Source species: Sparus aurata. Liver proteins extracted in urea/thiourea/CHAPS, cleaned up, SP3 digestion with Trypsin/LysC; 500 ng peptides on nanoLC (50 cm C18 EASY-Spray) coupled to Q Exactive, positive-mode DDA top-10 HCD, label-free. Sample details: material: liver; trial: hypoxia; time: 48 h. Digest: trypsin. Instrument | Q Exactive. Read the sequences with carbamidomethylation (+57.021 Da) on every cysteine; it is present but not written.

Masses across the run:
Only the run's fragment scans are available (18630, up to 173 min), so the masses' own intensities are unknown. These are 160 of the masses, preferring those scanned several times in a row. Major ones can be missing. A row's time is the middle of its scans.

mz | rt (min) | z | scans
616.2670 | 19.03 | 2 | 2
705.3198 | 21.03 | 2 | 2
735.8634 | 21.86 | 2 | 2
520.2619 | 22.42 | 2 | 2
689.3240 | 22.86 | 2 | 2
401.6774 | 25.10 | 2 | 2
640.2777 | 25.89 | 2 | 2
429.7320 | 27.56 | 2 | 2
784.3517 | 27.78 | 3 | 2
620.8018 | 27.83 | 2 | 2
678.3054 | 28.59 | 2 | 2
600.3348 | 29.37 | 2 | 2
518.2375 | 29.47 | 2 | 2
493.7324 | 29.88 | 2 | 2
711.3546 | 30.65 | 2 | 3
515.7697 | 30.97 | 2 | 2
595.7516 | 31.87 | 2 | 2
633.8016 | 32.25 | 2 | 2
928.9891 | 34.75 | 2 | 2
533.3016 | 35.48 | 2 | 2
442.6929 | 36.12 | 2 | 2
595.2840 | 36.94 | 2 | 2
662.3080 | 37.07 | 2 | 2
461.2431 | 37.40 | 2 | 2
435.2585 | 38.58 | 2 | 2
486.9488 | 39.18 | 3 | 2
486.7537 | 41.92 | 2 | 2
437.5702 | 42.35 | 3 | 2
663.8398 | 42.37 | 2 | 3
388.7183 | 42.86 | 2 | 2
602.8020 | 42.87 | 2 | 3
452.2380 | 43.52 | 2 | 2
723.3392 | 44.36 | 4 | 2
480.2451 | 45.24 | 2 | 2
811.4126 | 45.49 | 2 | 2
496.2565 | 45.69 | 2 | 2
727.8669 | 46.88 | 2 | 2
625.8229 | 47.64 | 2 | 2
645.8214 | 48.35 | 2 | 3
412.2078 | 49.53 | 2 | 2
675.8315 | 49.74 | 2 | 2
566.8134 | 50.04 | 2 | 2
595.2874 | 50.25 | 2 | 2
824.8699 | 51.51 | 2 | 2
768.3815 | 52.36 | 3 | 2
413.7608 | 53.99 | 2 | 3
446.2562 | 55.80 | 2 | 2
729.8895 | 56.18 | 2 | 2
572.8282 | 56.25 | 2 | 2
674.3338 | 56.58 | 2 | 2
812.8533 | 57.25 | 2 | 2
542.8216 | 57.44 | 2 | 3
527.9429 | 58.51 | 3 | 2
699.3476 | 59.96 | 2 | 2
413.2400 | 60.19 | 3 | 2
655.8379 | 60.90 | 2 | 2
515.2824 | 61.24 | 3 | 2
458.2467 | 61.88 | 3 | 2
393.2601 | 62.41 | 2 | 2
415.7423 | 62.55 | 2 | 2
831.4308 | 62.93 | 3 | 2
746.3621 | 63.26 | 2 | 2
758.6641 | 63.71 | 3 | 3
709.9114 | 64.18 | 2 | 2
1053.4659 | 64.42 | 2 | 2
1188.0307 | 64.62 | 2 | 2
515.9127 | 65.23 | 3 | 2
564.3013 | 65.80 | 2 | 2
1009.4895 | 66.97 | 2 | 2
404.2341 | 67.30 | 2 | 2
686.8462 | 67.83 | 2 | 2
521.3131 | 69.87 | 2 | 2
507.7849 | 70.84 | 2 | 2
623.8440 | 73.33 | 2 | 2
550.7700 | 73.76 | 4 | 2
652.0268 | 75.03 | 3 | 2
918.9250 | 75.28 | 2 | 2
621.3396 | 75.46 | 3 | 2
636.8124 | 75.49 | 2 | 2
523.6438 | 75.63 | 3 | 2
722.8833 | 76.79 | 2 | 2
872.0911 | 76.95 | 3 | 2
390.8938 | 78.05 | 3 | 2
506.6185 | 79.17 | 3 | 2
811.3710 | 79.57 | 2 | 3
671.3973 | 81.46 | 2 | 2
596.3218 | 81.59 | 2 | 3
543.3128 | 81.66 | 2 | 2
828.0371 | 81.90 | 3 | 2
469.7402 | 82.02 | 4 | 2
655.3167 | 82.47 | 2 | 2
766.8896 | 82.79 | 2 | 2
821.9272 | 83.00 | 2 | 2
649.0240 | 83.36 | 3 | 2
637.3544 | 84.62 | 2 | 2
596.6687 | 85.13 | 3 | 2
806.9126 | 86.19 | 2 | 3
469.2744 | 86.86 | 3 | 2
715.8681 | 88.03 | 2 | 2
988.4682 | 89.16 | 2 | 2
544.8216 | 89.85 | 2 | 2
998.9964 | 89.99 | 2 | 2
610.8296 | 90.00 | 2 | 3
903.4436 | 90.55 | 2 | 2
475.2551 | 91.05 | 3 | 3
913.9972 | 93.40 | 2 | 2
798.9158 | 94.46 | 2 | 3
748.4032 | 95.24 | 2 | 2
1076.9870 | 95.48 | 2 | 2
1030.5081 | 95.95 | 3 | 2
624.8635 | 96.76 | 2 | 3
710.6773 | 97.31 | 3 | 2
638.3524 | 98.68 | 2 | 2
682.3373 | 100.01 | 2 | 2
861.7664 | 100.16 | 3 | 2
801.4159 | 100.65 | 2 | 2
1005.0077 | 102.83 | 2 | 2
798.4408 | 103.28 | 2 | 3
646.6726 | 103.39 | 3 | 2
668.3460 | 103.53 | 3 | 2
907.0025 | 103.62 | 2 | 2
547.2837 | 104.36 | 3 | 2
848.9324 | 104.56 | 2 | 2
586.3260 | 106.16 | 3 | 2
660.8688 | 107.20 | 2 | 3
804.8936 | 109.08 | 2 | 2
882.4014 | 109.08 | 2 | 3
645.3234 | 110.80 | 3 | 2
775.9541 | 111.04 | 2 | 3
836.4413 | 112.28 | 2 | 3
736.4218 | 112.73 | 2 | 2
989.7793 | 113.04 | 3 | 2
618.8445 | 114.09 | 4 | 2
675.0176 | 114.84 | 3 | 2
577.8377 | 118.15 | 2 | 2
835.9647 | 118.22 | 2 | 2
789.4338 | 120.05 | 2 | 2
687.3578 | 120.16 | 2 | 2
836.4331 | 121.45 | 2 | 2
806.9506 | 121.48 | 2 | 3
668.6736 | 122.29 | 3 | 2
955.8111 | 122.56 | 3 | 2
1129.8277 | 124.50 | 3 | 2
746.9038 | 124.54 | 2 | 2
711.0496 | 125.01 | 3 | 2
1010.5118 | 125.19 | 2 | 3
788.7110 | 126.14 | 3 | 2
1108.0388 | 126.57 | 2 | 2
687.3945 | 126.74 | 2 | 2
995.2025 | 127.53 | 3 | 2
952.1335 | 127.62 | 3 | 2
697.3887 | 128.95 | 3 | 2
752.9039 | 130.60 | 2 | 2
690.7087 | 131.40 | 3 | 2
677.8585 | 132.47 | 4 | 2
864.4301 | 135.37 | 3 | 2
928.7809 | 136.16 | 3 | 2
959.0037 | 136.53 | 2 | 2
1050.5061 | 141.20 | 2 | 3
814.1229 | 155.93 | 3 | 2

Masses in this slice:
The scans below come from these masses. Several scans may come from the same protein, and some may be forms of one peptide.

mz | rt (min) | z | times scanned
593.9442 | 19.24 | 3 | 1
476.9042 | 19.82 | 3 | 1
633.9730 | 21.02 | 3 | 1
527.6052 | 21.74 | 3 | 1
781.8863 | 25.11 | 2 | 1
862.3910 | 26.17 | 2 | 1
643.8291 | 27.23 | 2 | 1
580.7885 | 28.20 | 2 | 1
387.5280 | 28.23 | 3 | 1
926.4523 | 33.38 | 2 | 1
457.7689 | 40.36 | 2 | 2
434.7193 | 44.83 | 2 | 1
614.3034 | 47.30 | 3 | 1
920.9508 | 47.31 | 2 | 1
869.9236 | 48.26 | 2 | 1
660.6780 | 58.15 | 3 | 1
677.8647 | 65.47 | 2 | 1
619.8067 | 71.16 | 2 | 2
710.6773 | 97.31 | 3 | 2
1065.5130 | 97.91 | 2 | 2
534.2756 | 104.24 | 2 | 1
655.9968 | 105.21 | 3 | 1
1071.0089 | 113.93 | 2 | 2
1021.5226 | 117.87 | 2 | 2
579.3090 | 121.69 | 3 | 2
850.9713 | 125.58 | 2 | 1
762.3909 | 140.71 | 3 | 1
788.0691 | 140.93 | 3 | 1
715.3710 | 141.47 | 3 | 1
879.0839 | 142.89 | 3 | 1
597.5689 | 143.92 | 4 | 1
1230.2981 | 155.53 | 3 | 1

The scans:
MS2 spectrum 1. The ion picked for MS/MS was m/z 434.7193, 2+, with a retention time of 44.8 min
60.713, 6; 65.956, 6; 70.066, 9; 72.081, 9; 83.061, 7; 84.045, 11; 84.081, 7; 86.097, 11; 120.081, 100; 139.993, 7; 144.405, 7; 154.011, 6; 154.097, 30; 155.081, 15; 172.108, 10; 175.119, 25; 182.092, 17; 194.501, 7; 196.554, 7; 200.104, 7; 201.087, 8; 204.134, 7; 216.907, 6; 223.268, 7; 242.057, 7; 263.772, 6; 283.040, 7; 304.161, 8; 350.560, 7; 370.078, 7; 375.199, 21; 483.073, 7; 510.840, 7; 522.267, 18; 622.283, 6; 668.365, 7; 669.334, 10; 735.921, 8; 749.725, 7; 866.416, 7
Proposed peptide: QAFFAER
Estimated probability: 99%
Other candidates: none found
From: Annexin (ANXA4, A0A671WMU2)
Explained peaks:
ion	m/z
imm F	120.081
y1	175.119
y3	375.199
y4	522.267
b2-H2O	182.092
imm E-H2O	84.045
y5	669.334
a2	172.108
y2	304.161
int AE	201.087
b2	200.104

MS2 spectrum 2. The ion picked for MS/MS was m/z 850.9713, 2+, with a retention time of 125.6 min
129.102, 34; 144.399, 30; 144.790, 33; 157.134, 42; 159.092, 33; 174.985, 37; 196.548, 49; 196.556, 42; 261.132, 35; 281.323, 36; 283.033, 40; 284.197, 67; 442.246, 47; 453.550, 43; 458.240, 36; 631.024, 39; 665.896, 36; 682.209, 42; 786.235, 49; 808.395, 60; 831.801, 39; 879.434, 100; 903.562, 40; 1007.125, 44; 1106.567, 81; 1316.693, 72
Proposed peptide: IAVTPLNIAGGLTSSMR
Estimated probability: 90%
Other candidates: none found
From: Glyoxylate reductase/hydroxypyruvate reductase (grhprb, A0A671UIE2)
Explained peaks:
ion	m/z
y9	879.434
y11	1106.567
y13	1316.693
b3	284.197
y8	808.395
a2	157.134

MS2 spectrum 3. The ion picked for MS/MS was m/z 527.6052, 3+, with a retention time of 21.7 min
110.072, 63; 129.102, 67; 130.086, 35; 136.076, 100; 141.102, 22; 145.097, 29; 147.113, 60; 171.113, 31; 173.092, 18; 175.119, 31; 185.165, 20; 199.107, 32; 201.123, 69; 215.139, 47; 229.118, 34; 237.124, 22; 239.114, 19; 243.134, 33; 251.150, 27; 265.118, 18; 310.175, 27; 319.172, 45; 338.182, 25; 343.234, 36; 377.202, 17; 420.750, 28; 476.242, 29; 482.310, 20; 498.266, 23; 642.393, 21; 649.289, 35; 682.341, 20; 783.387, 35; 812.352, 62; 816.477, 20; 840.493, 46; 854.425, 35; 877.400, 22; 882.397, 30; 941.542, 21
Proposed peptide: VEM(+15.99)TYTPTNGKPVK
Estimated probability: 90%
Other candidates: none found
From: Isocitrate dehydrogenase [NADP] (IDH1, A0A671YFF8)
Explained peaks:
ion	m/z
imm Y	136.076
a2	201.123
y1-H2O	129.102
y1	147.113
y8	840.493
y3	343.234
y1-NH3	130.086
b2	229.118
y8(2+)	420.750
int PTNGK	498.266
y9	941.542
y6	642.393

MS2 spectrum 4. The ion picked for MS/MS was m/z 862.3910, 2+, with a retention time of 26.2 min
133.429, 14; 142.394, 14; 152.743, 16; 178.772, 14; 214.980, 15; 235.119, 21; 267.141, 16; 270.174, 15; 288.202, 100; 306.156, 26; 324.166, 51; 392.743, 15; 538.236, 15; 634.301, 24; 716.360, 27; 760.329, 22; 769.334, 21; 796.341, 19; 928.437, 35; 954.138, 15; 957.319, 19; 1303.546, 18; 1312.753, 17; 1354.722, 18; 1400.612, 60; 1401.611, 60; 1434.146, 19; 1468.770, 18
Proposed peptide: VSHPSCQPDTPDDLR
Estimated probability: 90%
Other candidates: none found
From: Maleylacetoacetate isomerase (GSTZ1, A0A671U8C5)
Explained peaks:
ion	m/z
y2	288.202
y12 13C	1401.611
y12	1400.612
b3	324.166
y8	928.437
y6	716.360
b3-H2O	306.156
y13-H2O(2+)	760.329
int HP	235.119
y13(2+)	769.334
b7	796.341
y11	1303.546

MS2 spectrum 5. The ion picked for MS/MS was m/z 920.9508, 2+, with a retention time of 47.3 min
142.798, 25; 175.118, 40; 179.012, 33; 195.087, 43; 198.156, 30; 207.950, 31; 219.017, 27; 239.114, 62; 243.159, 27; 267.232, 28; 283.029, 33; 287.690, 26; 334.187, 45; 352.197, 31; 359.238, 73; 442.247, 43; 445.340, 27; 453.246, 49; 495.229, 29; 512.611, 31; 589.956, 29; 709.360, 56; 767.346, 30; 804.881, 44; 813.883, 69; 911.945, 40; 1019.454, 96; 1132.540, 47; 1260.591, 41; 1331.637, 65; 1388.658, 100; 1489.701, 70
Proposed peptide: LTHTGAQINEAACDLAR
Estimated probability: 99%
Other candidates: none found
From: Betaine homocysteine methyltransferase 6 (BHMT6, A0A0A6YZ07)
Explained peaks:
ion	m/z
y13	1388.658
y9	1019.454
y3	359.238
y14	1489.701
y15(2+)	813.883
y12	1331.637
int TH	239.114
b7	709.360
b4	453.246
y10	1132.540
b3-H2O	334.187
y15-H2O(2+)	804.881
y11	1260.591
prec-H2O(2+)	911.945
y1	175.118
b3	352.197

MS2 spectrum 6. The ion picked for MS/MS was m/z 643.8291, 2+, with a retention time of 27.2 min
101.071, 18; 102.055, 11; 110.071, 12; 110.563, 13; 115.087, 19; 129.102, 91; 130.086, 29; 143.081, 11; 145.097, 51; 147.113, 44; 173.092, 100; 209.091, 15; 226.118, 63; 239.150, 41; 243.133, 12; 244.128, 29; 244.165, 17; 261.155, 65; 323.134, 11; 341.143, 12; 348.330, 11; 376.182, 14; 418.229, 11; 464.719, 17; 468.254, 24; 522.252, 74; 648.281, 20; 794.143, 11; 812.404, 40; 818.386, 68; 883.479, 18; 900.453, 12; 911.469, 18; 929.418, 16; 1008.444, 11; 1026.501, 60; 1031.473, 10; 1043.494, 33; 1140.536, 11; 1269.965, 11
Proposed peptide: VRPDLCAVDNK
Estimated probability: 99%
Other candidates: none found
From: 2-amino-3-carboxymuconate-6-semialdehyde decarboxylase (ACMSD, A0A671VSR5)
Explained peaks:
ion	m/z
y1-H2O	129.102
y2	261.155
b9	1026.501
y1	147.113
b2-NH3	239.150
b7	812.404
y1-NH3	130.086
y2-NH3	244.128
b4	468.254
a8	883.479
b8	911.469
y3	376.182
b10	1140.536
y9	1031.473
Likely also present: TAAPQGLDDEAAK [z=2] - b2 173.092, y4 418.229, y6 648.281, y8 818.386, y10 1043.494

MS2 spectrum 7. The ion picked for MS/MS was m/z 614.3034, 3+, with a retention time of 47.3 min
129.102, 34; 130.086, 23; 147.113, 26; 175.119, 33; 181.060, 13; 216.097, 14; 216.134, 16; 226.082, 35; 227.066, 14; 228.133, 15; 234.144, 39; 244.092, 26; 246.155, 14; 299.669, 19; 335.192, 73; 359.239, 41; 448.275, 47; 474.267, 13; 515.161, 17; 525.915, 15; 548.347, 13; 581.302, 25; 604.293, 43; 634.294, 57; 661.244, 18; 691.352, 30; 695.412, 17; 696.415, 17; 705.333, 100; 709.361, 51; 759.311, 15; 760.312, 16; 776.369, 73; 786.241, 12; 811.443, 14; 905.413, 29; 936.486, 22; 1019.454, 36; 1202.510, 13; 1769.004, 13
The same neutral mass as scan 5, in a different charge state and at about the same time. Shared peaks include scan 5's b7, y1, y3 and y9.
Proposed peptide: LTHTGAQINEAACDLAR
Estimated probability: 99%
Other candidates: none found
From: Betaine homocysteine methyltransferase 6 (BHMT6, A0A0A6YZ07)
Explained peaks:
ion	m/z
y6	705.333
y7	776.369
y5	634.294
b7	709.361
y3	359.239
y9	1019.454
int NE-H2O	226.082
y1	175.119
b7-H2O	691.352
y8	905.413
int NE	244.092
b6	581.302
b9	936.486
int IN	228.133
y2	246.155
int NE-CO	216.097
y4	474.267

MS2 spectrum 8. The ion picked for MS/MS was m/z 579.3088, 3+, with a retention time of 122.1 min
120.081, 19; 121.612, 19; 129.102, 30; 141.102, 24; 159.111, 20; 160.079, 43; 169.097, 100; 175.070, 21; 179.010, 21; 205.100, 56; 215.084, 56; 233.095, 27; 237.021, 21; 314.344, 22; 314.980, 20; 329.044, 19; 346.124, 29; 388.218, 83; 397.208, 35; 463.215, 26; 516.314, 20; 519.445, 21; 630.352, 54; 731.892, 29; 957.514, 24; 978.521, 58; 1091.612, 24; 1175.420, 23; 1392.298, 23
Proposed peptide: MTMIPAIDSFLKPGSK
Estimated probability: 90%
Other candidates: none found
From: Glutathione S-transferase (LOC115596412, A0A671YM61)
Explained peaks:
ion	m/z
int PA	169.097
y4	388.218
y9	978.521
b2-H2O	215.084
a2	205.100
y12(2+)	630.352
int PAID	397.208
y1-H2O	129.102
b3-H2O	346.124
b2	233.095
int IDSF	463.215
int PA-CO	141.102
y10	1091.612
y5	516.314
imm F	120.081

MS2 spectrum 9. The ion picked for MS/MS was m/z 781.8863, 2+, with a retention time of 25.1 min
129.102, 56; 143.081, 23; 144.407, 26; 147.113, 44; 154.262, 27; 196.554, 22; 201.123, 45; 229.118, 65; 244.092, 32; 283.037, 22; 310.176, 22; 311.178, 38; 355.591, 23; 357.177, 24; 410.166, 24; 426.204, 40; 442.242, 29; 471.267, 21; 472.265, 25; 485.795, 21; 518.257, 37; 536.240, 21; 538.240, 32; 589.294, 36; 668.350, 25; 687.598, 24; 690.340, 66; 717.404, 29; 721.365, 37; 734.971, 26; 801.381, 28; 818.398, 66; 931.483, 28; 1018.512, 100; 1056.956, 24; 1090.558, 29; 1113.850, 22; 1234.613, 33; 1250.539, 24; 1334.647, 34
Proposed peptide: VETSGASLQTAQQDK
Estimated probability: 99%
Other candidates: none found
From: Lysozyme g (LOC115582400, A0A671VPD6)
Explained peaks:
ion	m/z
y9	1018.512
y7	818.398
y6	690.340
b2	229.118
y1-H2O	129.102
a2	201.123
y1	147.113
y4	518.257
y5	589.294
y13	1334.647
int QD	244.092
y8	931.483

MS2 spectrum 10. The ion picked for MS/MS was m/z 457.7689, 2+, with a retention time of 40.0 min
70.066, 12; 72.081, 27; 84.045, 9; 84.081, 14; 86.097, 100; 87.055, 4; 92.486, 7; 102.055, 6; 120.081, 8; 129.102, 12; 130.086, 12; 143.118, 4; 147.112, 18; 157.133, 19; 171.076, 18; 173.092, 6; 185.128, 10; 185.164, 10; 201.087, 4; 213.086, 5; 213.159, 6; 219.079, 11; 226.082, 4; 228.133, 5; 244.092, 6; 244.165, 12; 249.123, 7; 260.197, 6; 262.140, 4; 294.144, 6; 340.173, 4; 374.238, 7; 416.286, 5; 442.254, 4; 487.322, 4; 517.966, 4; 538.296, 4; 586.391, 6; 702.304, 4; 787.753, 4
Proposed peptide: LAENLNIK
Estimated probability: 99%
Other candidates: none found
From: Isocitrate dehydrogenase [NADP] (IDH1, A0A671YFF8)
Explained peaks:
ion	m/z
imm L/I	86.097
a2	157.133
y1	147.112
imm K-NH3	84.081
y1-H2O	129.102
y1-NH3	130.086
y4(2+)	244.165
b2	185.128
imm E-H2O	84.045
y3	374.238
int AE-CO	173.092
imm E	102.055
y2	260.197
int EN	244.092
int NL	228.133
y4	487.322
int EN-H2O	226.082
int AE	201.087
imm N	87.055

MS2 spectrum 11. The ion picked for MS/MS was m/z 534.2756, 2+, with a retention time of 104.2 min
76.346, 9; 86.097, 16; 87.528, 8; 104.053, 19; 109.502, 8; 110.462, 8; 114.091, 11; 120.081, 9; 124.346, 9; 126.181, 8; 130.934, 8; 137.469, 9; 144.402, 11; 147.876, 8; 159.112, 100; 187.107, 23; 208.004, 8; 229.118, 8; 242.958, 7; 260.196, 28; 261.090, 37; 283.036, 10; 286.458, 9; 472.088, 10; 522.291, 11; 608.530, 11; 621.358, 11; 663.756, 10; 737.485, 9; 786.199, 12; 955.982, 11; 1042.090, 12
Proposed peptide: SVMEVFDLK
Estimated probability: 99%
Other candidates: none found
From: Glutathione S-transferase (LOC115596412, A0A671YM61)
Explained peaks:
ion	m/z
a2	159.112
int ME	261.090
y2	260.196
b2	187.107
imm M	104.053
imm L/I	86.097
y5	621.358
y4	522.291
imm F	120.081
int EV	229.118

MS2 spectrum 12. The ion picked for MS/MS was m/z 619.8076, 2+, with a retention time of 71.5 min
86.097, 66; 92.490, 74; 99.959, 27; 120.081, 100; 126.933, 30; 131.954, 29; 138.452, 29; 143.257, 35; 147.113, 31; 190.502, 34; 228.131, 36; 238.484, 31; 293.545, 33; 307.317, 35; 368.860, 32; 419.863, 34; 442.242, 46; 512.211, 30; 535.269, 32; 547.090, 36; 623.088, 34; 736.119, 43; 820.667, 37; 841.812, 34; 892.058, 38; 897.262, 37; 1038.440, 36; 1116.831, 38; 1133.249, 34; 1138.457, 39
Proposed peptide: no reliable match

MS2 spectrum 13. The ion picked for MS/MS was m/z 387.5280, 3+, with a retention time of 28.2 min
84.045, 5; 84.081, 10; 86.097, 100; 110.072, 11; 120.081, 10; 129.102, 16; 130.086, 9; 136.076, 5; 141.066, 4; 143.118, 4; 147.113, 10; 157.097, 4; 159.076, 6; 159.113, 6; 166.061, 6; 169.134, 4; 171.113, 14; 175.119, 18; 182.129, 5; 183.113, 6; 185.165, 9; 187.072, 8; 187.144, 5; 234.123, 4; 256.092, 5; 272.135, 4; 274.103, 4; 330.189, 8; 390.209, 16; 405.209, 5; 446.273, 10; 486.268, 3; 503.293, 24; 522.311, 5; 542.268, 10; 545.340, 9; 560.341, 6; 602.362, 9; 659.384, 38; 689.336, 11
Proposed peptide: VGESVFHTER
Estimated probability: 99%
Other candidates: none found
From: NADH dehydrogenase [ubiquinone] 1 alpha subcomplex subunit 13 (NDUFA13, A0A0F6MWZ1)
Explained peaks:
ion	m/z
y1	175.119
a2	129.102
imm H	110.072
y5	689.336
y4	542.268
imm F	120.081
y3	405.209
imm E-H2O	84.045
b2	157.097

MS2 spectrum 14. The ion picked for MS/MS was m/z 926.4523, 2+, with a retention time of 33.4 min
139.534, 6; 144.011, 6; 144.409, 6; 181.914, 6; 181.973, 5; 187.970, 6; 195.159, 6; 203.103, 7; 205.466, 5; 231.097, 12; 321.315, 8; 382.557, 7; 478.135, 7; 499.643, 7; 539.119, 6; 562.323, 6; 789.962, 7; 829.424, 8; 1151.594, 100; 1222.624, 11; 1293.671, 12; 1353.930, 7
Proposed peptide: TEEAGAAAPGPAPGRGEWK
Estimated probability: 90%
Other candidates: none found
From: OCIA domain containing 2 (OCIAD2, A0A671YB54)
Explained peaks:
ion	m/z
y11	1151.594
y13	1293.671
b2	231.097
y12	1222.624
y7	829.424
a2	203.103

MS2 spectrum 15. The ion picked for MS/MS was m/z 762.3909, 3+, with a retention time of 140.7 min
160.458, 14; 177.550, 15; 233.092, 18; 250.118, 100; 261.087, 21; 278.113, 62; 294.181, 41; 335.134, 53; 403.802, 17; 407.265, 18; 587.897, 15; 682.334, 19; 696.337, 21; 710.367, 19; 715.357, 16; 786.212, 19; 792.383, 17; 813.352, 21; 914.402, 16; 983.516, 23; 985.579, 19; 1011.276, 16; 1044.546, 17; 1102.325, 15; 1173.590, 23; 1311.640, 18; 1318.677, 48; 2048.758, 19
Proposed peptide: NYGLFSLATPTHSNEFVLFK
Estimated probability: 90%
Other candidates: none found
From: Pentraxin family member (LOC115566838, A0A671WZA6)
Explained peaks:
ion	m/z
a2	250.118
b2	278.113
b3	335.134
y11	1318.677
y2	294.181
y8	983.516
b2-NH3	261.087
y12(2+)	710.367
y3	407.265

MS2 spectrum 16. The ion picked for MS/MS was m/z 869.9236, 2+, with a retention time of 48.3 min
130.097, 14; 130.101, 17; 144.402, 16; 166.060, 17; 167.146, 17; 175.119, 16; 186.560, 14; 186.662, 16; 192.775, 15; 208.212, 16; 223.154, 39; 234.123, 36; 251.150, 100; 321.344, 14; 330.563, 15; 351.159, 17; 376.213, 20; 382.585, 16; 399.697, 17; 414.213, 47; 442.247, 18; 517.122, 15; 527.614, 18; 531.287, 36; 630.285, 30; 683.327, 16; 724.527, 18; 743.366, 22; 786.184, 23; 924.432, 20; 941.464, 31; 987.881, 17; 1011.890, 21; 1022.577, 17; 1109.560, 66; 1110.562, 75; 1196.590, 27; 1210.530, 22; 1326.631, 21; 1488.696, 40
Proposed peptide: LHYESPAPTPDQIDR
Estimated probability: 99%
Other candidates: none found
From: Thymidine phosphorylase (TYMP, A0A671W9R7)
Explained peaks:
ion	m/z
b2	251.150
y10 13C	1110.562
y10	1109.560
b3	414.213
y13	1488.696
a2	223.154
y4	531.287
y8	941.464
b5	630.285
y11	1196.590
y6	743.366
y8-NH3	924.432
b7(2+)	399.697
y1	175.119

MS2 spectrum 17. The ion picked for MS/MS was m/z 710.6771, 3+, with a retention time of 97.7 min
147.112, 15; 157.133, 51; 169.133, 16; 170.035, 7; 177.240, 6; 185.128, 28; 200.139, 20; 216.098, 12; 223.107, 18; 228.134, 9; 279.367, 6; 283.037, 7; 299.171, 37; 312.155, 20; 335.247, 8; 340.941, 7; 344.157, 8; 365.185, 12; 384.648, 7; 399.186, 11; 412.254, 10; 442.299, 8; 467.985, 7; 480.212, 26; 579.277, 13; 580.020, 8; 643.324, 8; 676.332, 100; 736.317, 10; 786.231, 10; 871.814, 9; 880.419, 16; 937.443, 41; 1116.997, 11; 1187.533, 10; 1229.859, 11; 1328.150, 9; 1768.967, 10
Proposed peptide: AINISQQSTSYGGFPVDSMK
Estimated probability: 99%
Other candidates: none found
From: Cytoskeletal type II keratin 8 (A0A1S6JYS2)
Explained peaks:
ion	m/z
y6	676.332
a2	157.133
y9	937.443
b3	299.171
b2	185.128
y4	480.212
int IN-CO	200.139
int PVD	312.155
y8	880.419
y1	147.112
y5	579.277
int SQ	216.098
y3	365.185
int PVDS	399.186
y11	1187.533
b4	412.254
int IN	228.134
int SQQ	344.157

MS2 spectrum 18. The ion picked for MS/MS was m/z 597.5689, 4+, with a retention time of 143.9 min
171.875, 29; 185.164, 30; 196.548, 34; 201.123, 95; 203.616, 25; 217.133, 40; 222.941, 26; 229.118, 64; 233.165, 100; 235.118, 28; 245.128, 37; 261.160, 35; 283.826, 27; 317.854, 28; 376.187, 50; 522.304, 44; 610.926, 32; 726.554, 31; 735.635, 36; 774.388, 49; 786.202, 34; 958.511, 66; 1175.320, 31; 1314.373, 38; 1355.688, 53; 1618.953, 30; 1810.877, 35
Proposed peptide: FLDIVPFSLPHYALHDISFR
Estimated probability: 90%
Other candidates: none found
From: Cytochrome P450, family 2, subfamily Y, polypeptide 3 (LOC115575969, A0A671WT51)
Explained peaks:
ion	m/z
a2	233.165
y8	958.511
y11	1355.688
b3	376.187
y6	774.388
y4	522.304
b2	261.160

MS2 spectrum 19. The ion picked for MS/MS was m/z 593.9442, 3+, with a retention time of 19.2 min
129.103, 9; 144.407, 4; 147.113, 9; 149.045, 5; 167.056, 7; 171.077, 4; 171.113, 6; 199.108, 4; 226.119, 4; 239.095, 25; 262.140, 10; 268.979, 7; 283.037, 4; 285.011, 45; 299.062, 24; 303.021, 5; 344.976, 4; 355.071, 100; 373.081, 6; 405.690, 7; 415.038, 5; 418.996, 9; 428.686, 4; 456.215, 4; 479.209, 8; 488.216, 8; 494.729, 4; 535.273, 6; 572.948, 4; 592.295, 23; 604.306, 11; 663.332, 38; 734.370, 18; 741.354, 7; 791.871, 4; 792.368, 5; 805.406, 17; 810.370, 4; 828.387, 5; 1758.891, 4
Proposed peptide: TPQREESM(+15.99)AAAGSSVDK
Estimated probability: 99%
Other candidates: none found
From: Protein odr-4 homolog (ODR4, A0A671UUH3)
Explained peaks:
ion	m/z
y7	663.332
y6	592.295
y8	734.370
y9	805.406
y2	262.140
y1-H2O	129.103
y1	147.113
b8(2+)	488.216
b8-H2O(2+)	479.209
b6	741.354
b7-H2O(2+)	405.690
y5	535.273
a2	171.113
b7	828.387
b7-H2O	810.370
b2	199.108

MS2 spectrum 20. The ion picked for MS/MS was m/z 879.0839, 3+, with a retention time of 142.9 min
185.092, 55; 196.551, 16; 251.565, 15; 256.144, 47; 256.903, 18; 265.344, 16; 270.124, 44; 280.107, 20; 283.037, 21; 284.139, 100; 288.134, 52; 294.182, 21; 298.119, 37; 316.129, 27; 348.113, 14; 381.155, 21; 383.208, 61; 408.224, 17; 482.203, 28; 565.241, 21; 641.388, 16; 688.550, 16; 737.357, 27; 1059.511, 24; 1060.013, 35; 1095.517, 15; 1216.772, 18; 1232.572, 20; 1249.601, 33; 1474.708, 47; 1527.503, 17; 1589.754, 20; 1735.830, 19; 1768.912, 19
Proposed peptide: EWTTPWVFNPQHFLDQNSNFK
Estimated probability: 90%
Other candidates: none found
From: Cytochrome P450, family 2, subfamily Y, polypeptide 3 (LOC115575969, A0A671WT51)
Explained peaks:
ion	m/z
int PWV	383.208
a2	288.134
y12	1474.708
b2-H2O	298.119
y17(2+) 13C	1060.013
y10	1249.601
b2	316.129
y6	737.357
y17(2+)	1059.511
y2	294.182
y10-NH3	1232.572
y14	1735.830
y3	408.224
y9-NH3	1095.517

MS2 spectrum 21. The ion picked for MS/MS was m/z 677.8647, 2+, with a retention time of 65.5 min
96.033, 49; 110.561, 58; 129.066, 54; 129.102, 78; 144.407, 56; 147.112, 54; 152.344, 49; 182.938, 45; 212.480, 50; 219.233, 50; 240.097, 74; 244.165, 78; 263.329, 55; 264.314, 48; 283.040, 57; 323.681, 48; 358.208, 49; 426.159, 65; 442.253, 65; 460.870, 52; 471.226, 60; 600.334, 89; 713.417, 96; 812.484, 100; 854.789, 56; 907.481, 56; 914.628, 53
Proposed peptide: EQEGVVLLENPK
Estimated probability: 99%
Other candidates: none found
From: Isoleucine--tRNA ligase, cytoplasmic (IARS1, A0A671U5C9)
Explained peaks:
ion	m/z
y7	812.484
y6	713.417
y5	600.334
y1-H2O	129.102
y2	244.165
b2-H2O	240.097
b4-H2O	426.159
y1	147.112
y3	358.208

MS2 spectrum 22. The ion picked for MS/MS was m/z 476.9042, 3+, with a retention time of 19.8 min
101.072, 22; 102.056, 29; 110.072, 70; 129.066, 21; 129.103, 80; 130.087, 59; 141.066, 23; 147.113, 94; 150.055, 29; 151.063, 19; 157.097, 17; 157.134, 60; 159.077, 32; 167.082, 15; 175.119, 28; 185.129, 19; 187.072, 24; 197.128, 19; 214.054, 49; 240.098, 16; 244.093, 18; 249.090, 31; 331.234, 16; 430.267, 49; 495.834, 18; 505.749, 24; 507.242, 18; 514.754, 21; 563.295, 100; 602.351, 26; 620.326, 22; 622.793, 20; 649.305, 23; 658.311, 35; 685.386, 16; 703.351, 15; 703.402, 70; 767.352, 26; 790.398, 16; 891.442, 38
Proposed peptide: LASEHTEQSDAIK
Estimated probability: 99%
Other candidates: none found
From: Spectrin beta chain (SPTBN1, A0A671WI59)
Explained peaks:
ion	m/z
y1	147.113
y1-H2O	129.103
imm H	110.072
a2	157.134
y1-NH3	130.087
y8	891.442
y12(2+)	658.311
imm E	102.056
y9-H2O(2+)	505.749
y12-H2O(2+)	649.305
imm Q	101.072
y9(2+)	514.754
y11(2+)	622.793
b2	185.129
y3	331.234
y7	790.398

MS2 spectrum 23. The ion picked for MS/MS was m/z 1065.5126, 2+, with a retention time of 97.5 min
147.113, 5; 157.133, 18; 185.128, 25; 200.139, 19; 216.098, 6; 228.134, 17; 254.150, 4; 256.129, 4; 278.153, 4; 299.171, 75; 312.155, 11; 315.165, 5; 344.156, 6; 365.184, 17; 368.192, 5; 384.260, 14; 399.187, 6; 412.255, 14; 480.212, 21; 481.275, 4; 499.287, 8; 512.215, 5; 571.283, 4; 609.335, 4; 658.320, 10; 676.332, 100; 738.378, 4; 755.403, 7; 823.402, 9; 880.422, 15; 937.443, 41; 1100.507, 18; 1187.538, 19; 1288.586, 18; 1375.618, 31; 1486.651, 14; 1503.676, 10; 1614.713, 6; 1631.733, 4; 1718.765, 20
The same neutral mass as scan 17, at another charge and at about the same time. Shared peaks include that scan's b4, y1, y3, y4, y6, y8, y9 and y11.
Proposed peptide: AINISQQSTSYGGFPVDSMK
Estimated probability: 99%
Other candidates: none found
From: Cytoskeletal type II keratin 8 (A0A1S6JYS2)
Explained peaks:
ion	m/z
y6	676.332
b3	299.171
y9	937.443
y13	1375.618
b2	185.128
y4	480.212
y16	1718.765
y11	1187.538
int IN-CO	200.139
a2	157.133
y12	1288.586
y10	1100.507
int IN	228.134
y3	365.184
y8	880.422
a4	384.260
b4	412.255
y14-NH3	1486.651
int PVD	312.155
y14	1503.676
y6-H2O	658.320
y7	823.402
b5	499.287
b7	755.403
int PVDS	399.187
int SQ	216.098
y15-NH3	1614.713
int SQQ	344.156
int NIS	315.165
y1	147.113
y15	1631.733
b6-H2O	609.335
b7-NH3	738.378
y2	278.153
b5-H2O	481.275

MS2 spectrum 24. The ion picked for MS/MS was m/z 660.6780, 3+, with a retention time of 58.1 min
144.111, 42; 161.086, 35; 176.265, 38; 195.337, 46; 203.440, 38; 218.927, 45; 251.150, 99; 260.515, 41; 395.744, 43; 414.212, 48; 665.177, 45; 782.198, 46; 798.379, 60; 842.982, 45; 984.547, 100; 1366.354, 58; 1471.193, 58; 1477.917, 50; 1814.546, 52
Against scan 16, the neutral mass is about 241.18 Da heavier. Shared peaks include scan 16's b2 and b3. Shifted by that mass: that scan's y6 to 984.547 (y8 here).
Proposed peptide: LHYESPAPTPDQIDRLK
Estimated probability: 90%
Other candidates: none found
From: Thymidine phosphorylase (TYMP, A0A671W9R7)
Explained peaks:
ion	m/z
y8	984.547
b2	251.150
b7	798.379
b3	414.212

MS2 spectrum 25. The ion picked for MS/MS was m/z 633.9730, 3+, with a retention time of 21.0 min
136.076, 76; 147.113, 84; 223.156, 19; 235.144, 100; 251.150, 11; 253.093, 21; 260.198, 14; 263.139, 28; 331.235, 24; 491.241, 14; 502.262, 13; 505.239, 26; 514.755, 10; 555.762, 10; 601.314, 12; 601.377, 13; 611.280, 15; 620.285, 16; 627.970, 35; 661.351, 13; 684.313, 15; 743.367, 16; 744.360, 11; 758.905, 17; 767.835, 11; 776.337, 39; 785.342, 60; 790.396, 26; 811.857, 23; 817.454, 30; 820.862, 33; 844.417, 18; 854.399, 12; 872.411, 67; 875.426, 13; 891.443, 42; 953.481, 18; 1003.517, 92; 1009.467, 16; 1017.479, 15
Relative to scan 22, the neutral mass is about 471.21 Da heavier. Shared peaks include scan 22's y1, y3, y7, y8 and y9(2+).
Proposed peptide: EADRLASEHTEQSDAIK
Estimated probability: 99%
Other candidates: none found
From: Spectrin beta chain (SPTBN1, A0A671WI59)
Explained peaks:
ion	m/z
y1	147.113
b8	872.411
b14(2+)	785.342
y8	891.443
b14-H2O(2+)	776.337
prec-H2O(3+)	627.970
b15(2+)	820.862
b9(2+)	505.239
y7	790.396
y3	331.235
b15-H2O(2+)	811.857
a8	844.417
b7	743.367
b11(2+)	620.285
b9	1009.467
b11-H2O(2+)	611.280
b12(2+)	684.313
y2	260.198
y6	661.351
b8-H2O	854.399
b10(2+)	555.762
y9(2+)	514.755

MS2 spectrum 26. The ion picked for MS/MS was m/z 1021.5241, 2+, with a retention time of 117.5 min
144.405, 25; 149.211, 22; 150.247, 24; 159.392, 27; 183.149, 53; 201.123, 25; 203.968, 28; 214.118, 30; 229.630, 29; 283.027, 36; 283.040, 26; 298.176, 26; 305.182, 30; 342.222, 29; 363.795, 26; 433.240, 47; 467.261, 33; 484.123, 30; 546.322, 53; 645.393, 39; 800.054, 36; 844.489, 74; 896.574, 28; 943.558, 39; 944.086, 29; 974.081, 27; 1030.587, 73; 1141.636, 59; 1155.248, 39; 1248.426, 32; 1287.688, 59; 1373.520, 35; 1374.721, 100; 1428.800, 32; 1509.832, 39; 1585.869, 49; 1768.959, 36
Proposed peptide: VDENPLSEQSVAQVLQSAK
Estimated probability: 99%
Other candidates: none found
From: Coatomer subunit zeta (COPZ2, A0A671TZQ7)
Explained peaks:
ion	m/z
y13	1374.721
y8	844.489
y10	1030.587
y12	1287.688
y5	546.322
y4	433.240
y6	645.393
y9	943.558
y3	305.182
int PLS	298.176
y2-NH3	201.123

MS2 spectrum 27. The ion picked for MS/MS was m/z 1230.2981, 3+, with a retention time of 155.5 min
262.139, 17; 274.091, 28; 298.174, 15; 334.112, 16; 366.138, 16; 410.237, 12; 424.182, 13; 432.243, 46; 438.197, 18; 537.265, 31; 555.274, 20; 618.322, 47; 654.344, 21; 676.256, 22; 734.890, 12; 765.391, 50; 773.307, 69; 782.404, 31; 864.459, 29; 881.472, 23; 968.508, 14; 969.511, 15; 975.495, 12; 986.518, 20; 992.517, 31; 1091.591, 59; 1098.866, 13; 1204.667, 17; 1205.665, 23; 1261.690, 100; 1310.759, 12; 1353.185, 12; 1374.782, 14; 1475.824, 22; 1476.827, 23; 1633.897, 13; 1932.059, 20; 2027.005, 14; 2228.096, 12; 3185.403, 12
Proposed peptide: EGSVSIVGAVSPPGGDFSDPVTSATLGIVQVFWGLDK
Estimated probability: 90%
Other candidates: none found
From: H(+)-transporting two-sector ATPase (ATP6V1A, A0A671TRX5)
Explained peaks:
ion	m/z
y11	1261.690
y9	1091.591
y6	765.391
y5	618.322
y4	432.243
b9-H2O	782.404
y8	992.517
y7	864.459
y13 13C	1476.827
y10 13C	1205.665
b10-H2O	881.472
y13	1475.824
b7-H2O	654.344
b6-H2O	555.274
b11	986.518
y10	1204.667
y2	262.139
int PVT	298.174
b11-H2O 13C	969.511
b11-H2O	968.508
y12	1374.782
y15	1633.897
int PPGGD	424.182
y8-NH3	975.495

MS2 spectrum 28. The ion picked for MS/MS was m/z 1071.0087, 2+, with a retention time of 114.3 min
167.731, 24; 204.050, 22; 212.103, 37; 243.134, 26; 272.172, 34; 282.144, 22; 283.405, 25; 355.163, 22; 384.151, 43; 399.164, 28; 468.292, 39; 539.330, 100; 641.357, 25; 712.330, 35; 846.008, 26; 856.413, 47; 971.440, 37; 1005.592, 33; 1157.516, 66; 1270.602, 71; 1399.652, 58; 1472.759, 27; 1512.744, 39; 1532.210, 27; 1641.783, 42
Proposed peptide: ESGQVQIELWDSDDAPVPR
Estimated probability: 99%
Other candidates: none found
From: Glyoxylate reductase/hydroxypyruvate reductase (grhprb, A0A671UIE2)
Explained peaks:
ion	m/z
y5	539.330
y11	1270.602
y10	1157.516
y12	1399.652
y8	856.413
b4-H2O	384.151
y4	468.292
y13	1512.744
y9	971.440
y2	272.172
int IE	243.134

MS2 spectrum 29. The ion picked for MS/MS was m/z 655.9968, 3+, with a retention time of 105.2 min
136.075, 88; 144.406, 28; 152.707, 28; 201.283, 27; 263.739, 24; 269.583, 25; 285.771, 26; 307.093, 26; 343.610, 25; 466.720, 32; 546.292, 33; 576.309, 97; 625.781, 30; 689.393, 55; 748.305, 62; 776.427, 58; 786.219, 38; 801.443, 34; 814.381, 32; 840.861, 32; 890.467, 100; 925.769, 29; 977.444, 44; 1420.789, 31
Proposed peptide: STNHIFNYVNSISNSLR
Estimated probability: 90%
Other candidates: none found
From: Fibrinogen beta chain (fgb, A0A671UJ46)
Explained peaks:
ion	m/z
y8	890.467
y5	576.309
imm Y	136.075
y7	776.427
y6	689.393
b8	977.444
b7	814.381

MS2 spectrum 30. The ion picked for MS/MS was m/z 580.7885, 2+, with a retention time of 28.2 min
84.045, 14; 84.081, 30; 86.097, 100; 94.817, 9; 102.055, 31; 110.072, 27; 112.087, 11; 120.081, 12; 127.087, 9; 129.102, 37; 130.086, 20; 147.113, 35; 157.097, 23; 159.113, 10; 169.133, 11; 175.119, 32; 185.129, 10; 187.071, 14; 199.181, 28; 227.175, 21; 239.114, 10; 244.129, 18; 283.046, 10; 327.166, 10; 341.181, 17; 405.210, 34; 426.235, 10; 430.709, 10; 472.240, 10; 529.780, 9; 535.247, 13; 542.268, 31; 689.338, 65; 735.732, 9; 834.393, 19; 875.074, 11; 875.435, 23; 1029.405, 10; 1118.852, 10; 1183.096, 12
Same neutral mass as scan 13, at another charge and at about the same time. The peaks in common include scan 13's b2, y1, y3, y4 and y5.
Proposed peptide: VGESVFHTER
Estimated probability: 99%
Other candidates: none found
From: NADH dehydrogenase [ubiquinone] 1 alpha subcomplex subunit 13 (NDUFA13, A0A0F6MWZ1)
Explained peaks:
ion	m/z
y5	689.338
a2	129.102
y3	405.210
y1	175.119
y4	542.268
imm E	102.055
imm H	110.072
b2	157.097
y7	875.435
imm E-H2O	84.045
imm F	120.081
imm R-NH3	112.087
b5	472.240

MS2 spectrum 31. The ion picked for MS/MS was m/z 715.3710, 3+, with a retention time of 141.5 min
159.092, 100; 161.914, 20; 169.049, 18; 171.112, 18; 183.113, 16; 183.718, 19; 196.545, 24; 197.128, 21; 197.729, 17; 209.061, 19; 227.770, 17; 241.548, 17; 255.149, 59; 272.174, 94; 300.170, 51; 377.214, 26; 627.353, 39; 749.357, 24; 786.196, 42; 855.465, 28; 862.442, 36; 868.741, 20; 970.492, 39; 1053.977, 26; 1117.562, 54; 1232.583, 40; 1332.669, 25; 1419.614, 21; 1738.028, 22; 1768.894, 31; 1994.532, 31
Proposed peptide: WLLTVAEVDFDEVHLTTR
Estimated probability: 90%
Other candidates: none found
From: Glutathione S-transferase (LOC115596412, A0A671YM61)
Explained peaks:
ion	m/z
imm W	159.092
a2	272.174
y9	1117.562
b2	300.170
y10	1232.583
y5	627.353
y8	970.492
y7	855.465
y3	377.214
int VA	171.112

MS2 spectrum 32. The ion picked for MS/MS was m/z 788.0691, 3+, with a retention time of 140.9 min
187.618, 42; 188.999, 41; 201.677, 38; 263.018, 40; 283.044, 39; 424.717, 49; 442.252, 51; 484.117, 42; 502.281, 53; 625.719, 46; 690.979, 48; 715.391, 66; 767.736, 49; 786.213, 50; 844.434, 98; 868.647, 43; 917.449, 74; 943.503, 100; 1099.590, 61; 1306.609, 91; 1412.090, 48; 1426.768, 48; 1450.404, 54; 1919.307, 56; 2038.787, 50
Proposed peptide: AFLDYHGLPYEIVEVNPVMR
Estimated probability: 90%
Other candidates: none found
From: Prostaglandin E synthase 2 (PTGES2, A0A671X7G7)
Explained peaks:
ion	m/z
y8	943.503
y7	844.434
b11	1306.609
b8	917.449
y6	715.391
y4	502.281

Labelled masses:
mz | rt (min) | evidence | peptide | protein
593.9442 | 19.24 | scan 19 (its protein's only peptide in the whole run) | TPQREESM(+15.99)AAAGSSVDK | ODR4 (rests on one peptide)
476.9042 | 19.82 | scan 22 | LASEHTEQSDAIK | SPTBN1
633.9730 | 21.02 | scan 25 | EADRLASEHTEQSDAIK | SPTBN1
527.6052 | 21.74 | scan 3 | VEM(+15.99)TYTPTNGKPVK | IDH1
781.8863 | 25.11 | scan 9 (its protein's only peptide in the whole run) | VETSGASLQTAQQDK | Lysozyme g (A0A671VPD6) (rests on one peptide)
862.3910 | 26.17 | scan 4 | VSHPSCQPDTPDDLR | GSTZ1
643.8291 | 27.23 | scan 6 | VRPDLCAVDNK | ACMSD
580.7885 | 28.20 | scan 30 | VGESVFHTER | NDUFA13
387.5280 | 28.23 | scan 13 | VGESVFHTER | NDUFA13
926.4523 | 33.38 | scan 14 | TEEAGAAAPGPAPGRGEWK | OCIAD2
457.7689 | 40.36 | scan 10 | LAENLNIK | IDH1
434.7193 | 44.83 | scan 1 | QAFFAER | ANXA4
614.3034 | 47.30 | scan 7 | LTHTGAQINEAACDLAR | BHMT6
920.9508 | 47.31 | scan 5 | LTHTGAQINEAACDLAR | BHMT6
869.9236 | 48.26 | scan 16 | LHYESPAPTPDQIDR | TYMP
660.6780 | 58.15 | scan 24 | LHYESPAPTPDQIDRLK | TYMP
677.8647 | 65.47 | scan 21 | EQEGVVLLENPK | IARS1
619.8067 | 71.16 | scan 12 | not assigned | -
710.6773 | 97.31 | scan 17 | AINISQQSTSYGGFPVDSMK | Cytoskeletal type II keratin 8 (A0A1S6JYS2)
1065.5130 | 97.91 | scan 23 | AINISQQSTSYGGFPVDSMK | Cytoskeletal type II keratin 8 (A0A1S6JYS2)
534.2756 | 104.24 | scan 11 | SVMEVFDLK | Glutathione S-transferase (A0A671YM61)
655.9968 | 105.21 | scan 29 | STNHIFNYVNSISNSLR | fgb
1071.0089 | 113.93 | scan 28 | ESGQVQIELWDSDDAPVPR | grhprb
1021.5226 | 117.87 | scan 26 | VDENPLSEQSVAQVLQSAK | COPZ2
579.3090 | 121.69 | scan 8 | MTMIPAIDSFLKPGSK | Glutathione S-transferase (A0A671YM61)
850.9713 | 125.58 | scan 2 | IAVTPLNIAGGLTSSMR | grhprb
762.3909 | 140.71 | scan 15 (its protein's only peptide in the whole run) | NYGLFSLATPTHSNEFVLFK | Pentraxin family member (A0A671WZA6) (rests on one peptide)
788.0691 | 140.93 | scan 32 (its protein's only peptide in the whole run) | AFLDYHGLPYEIVEVNPVMR | PTGES2 (rests on one peptide)
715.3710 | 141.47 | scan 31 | WLLTVAEVDFDEVHLTTR | Glutathione S-transferase (A0A671YM61)
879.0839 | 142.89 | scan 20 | EWTTPWVFNPQHFLDQNSNFK | Cytochrome P450, family 2, subfamily Y, polypeptide 3 (A0A671WT51)
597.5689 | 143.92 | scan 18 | FLDIVPFSLPHYALHDISFR | Cytochrome P450, family 2, subfamily Y, polypeptide 3 (A0A671WT51)
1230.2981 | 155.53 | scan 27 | EGSVSIVGAVSPPGGDFSDPVTSATLGIVQVFWGLDK | ATP6V1A

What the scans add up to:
- Scans 2 and 28: 2 peptides of Glyoxylate reductase/hydroxypyruvate reductase (grhprb, A0A671UIE2). These scans cover residues 14-30 and 55-73 of its 366 residues.
- Scans 3 and 10: 2 peptides of Isocitrate dehydrogenase [NADP] (IDH1, A0A671YFF8). These scans cover residues 158-171 and 406-413 of its 420 residues.
- Scans 8, 11 and 31: 3 peptides of Glutathione S-transferase (LOC115596412, A0A671YM61). These scans cover residues 95-112, 258-273 and 285-293 of its 297 residues.
- Scans 16 and 24: 2 peptides of Thymidine phosphorylase (TYMP, A0A671W9R7). These scans cover residues 463-479 of its 505 residues.
- Scans 18 and 20: 2 peptides of Cytochrome P450, family 2, subfamily Y, polypeptide 3 (LOC115575969, A0A671WT51). These scans cover residues 390-409 and 432-452 of its 522 residues.
- Scans 22 and 25: 2 peptides of Spectrin beta chain (SPTBN1, A0A671WI59). These scans cover residues 1046-1062 of its 2374 residues.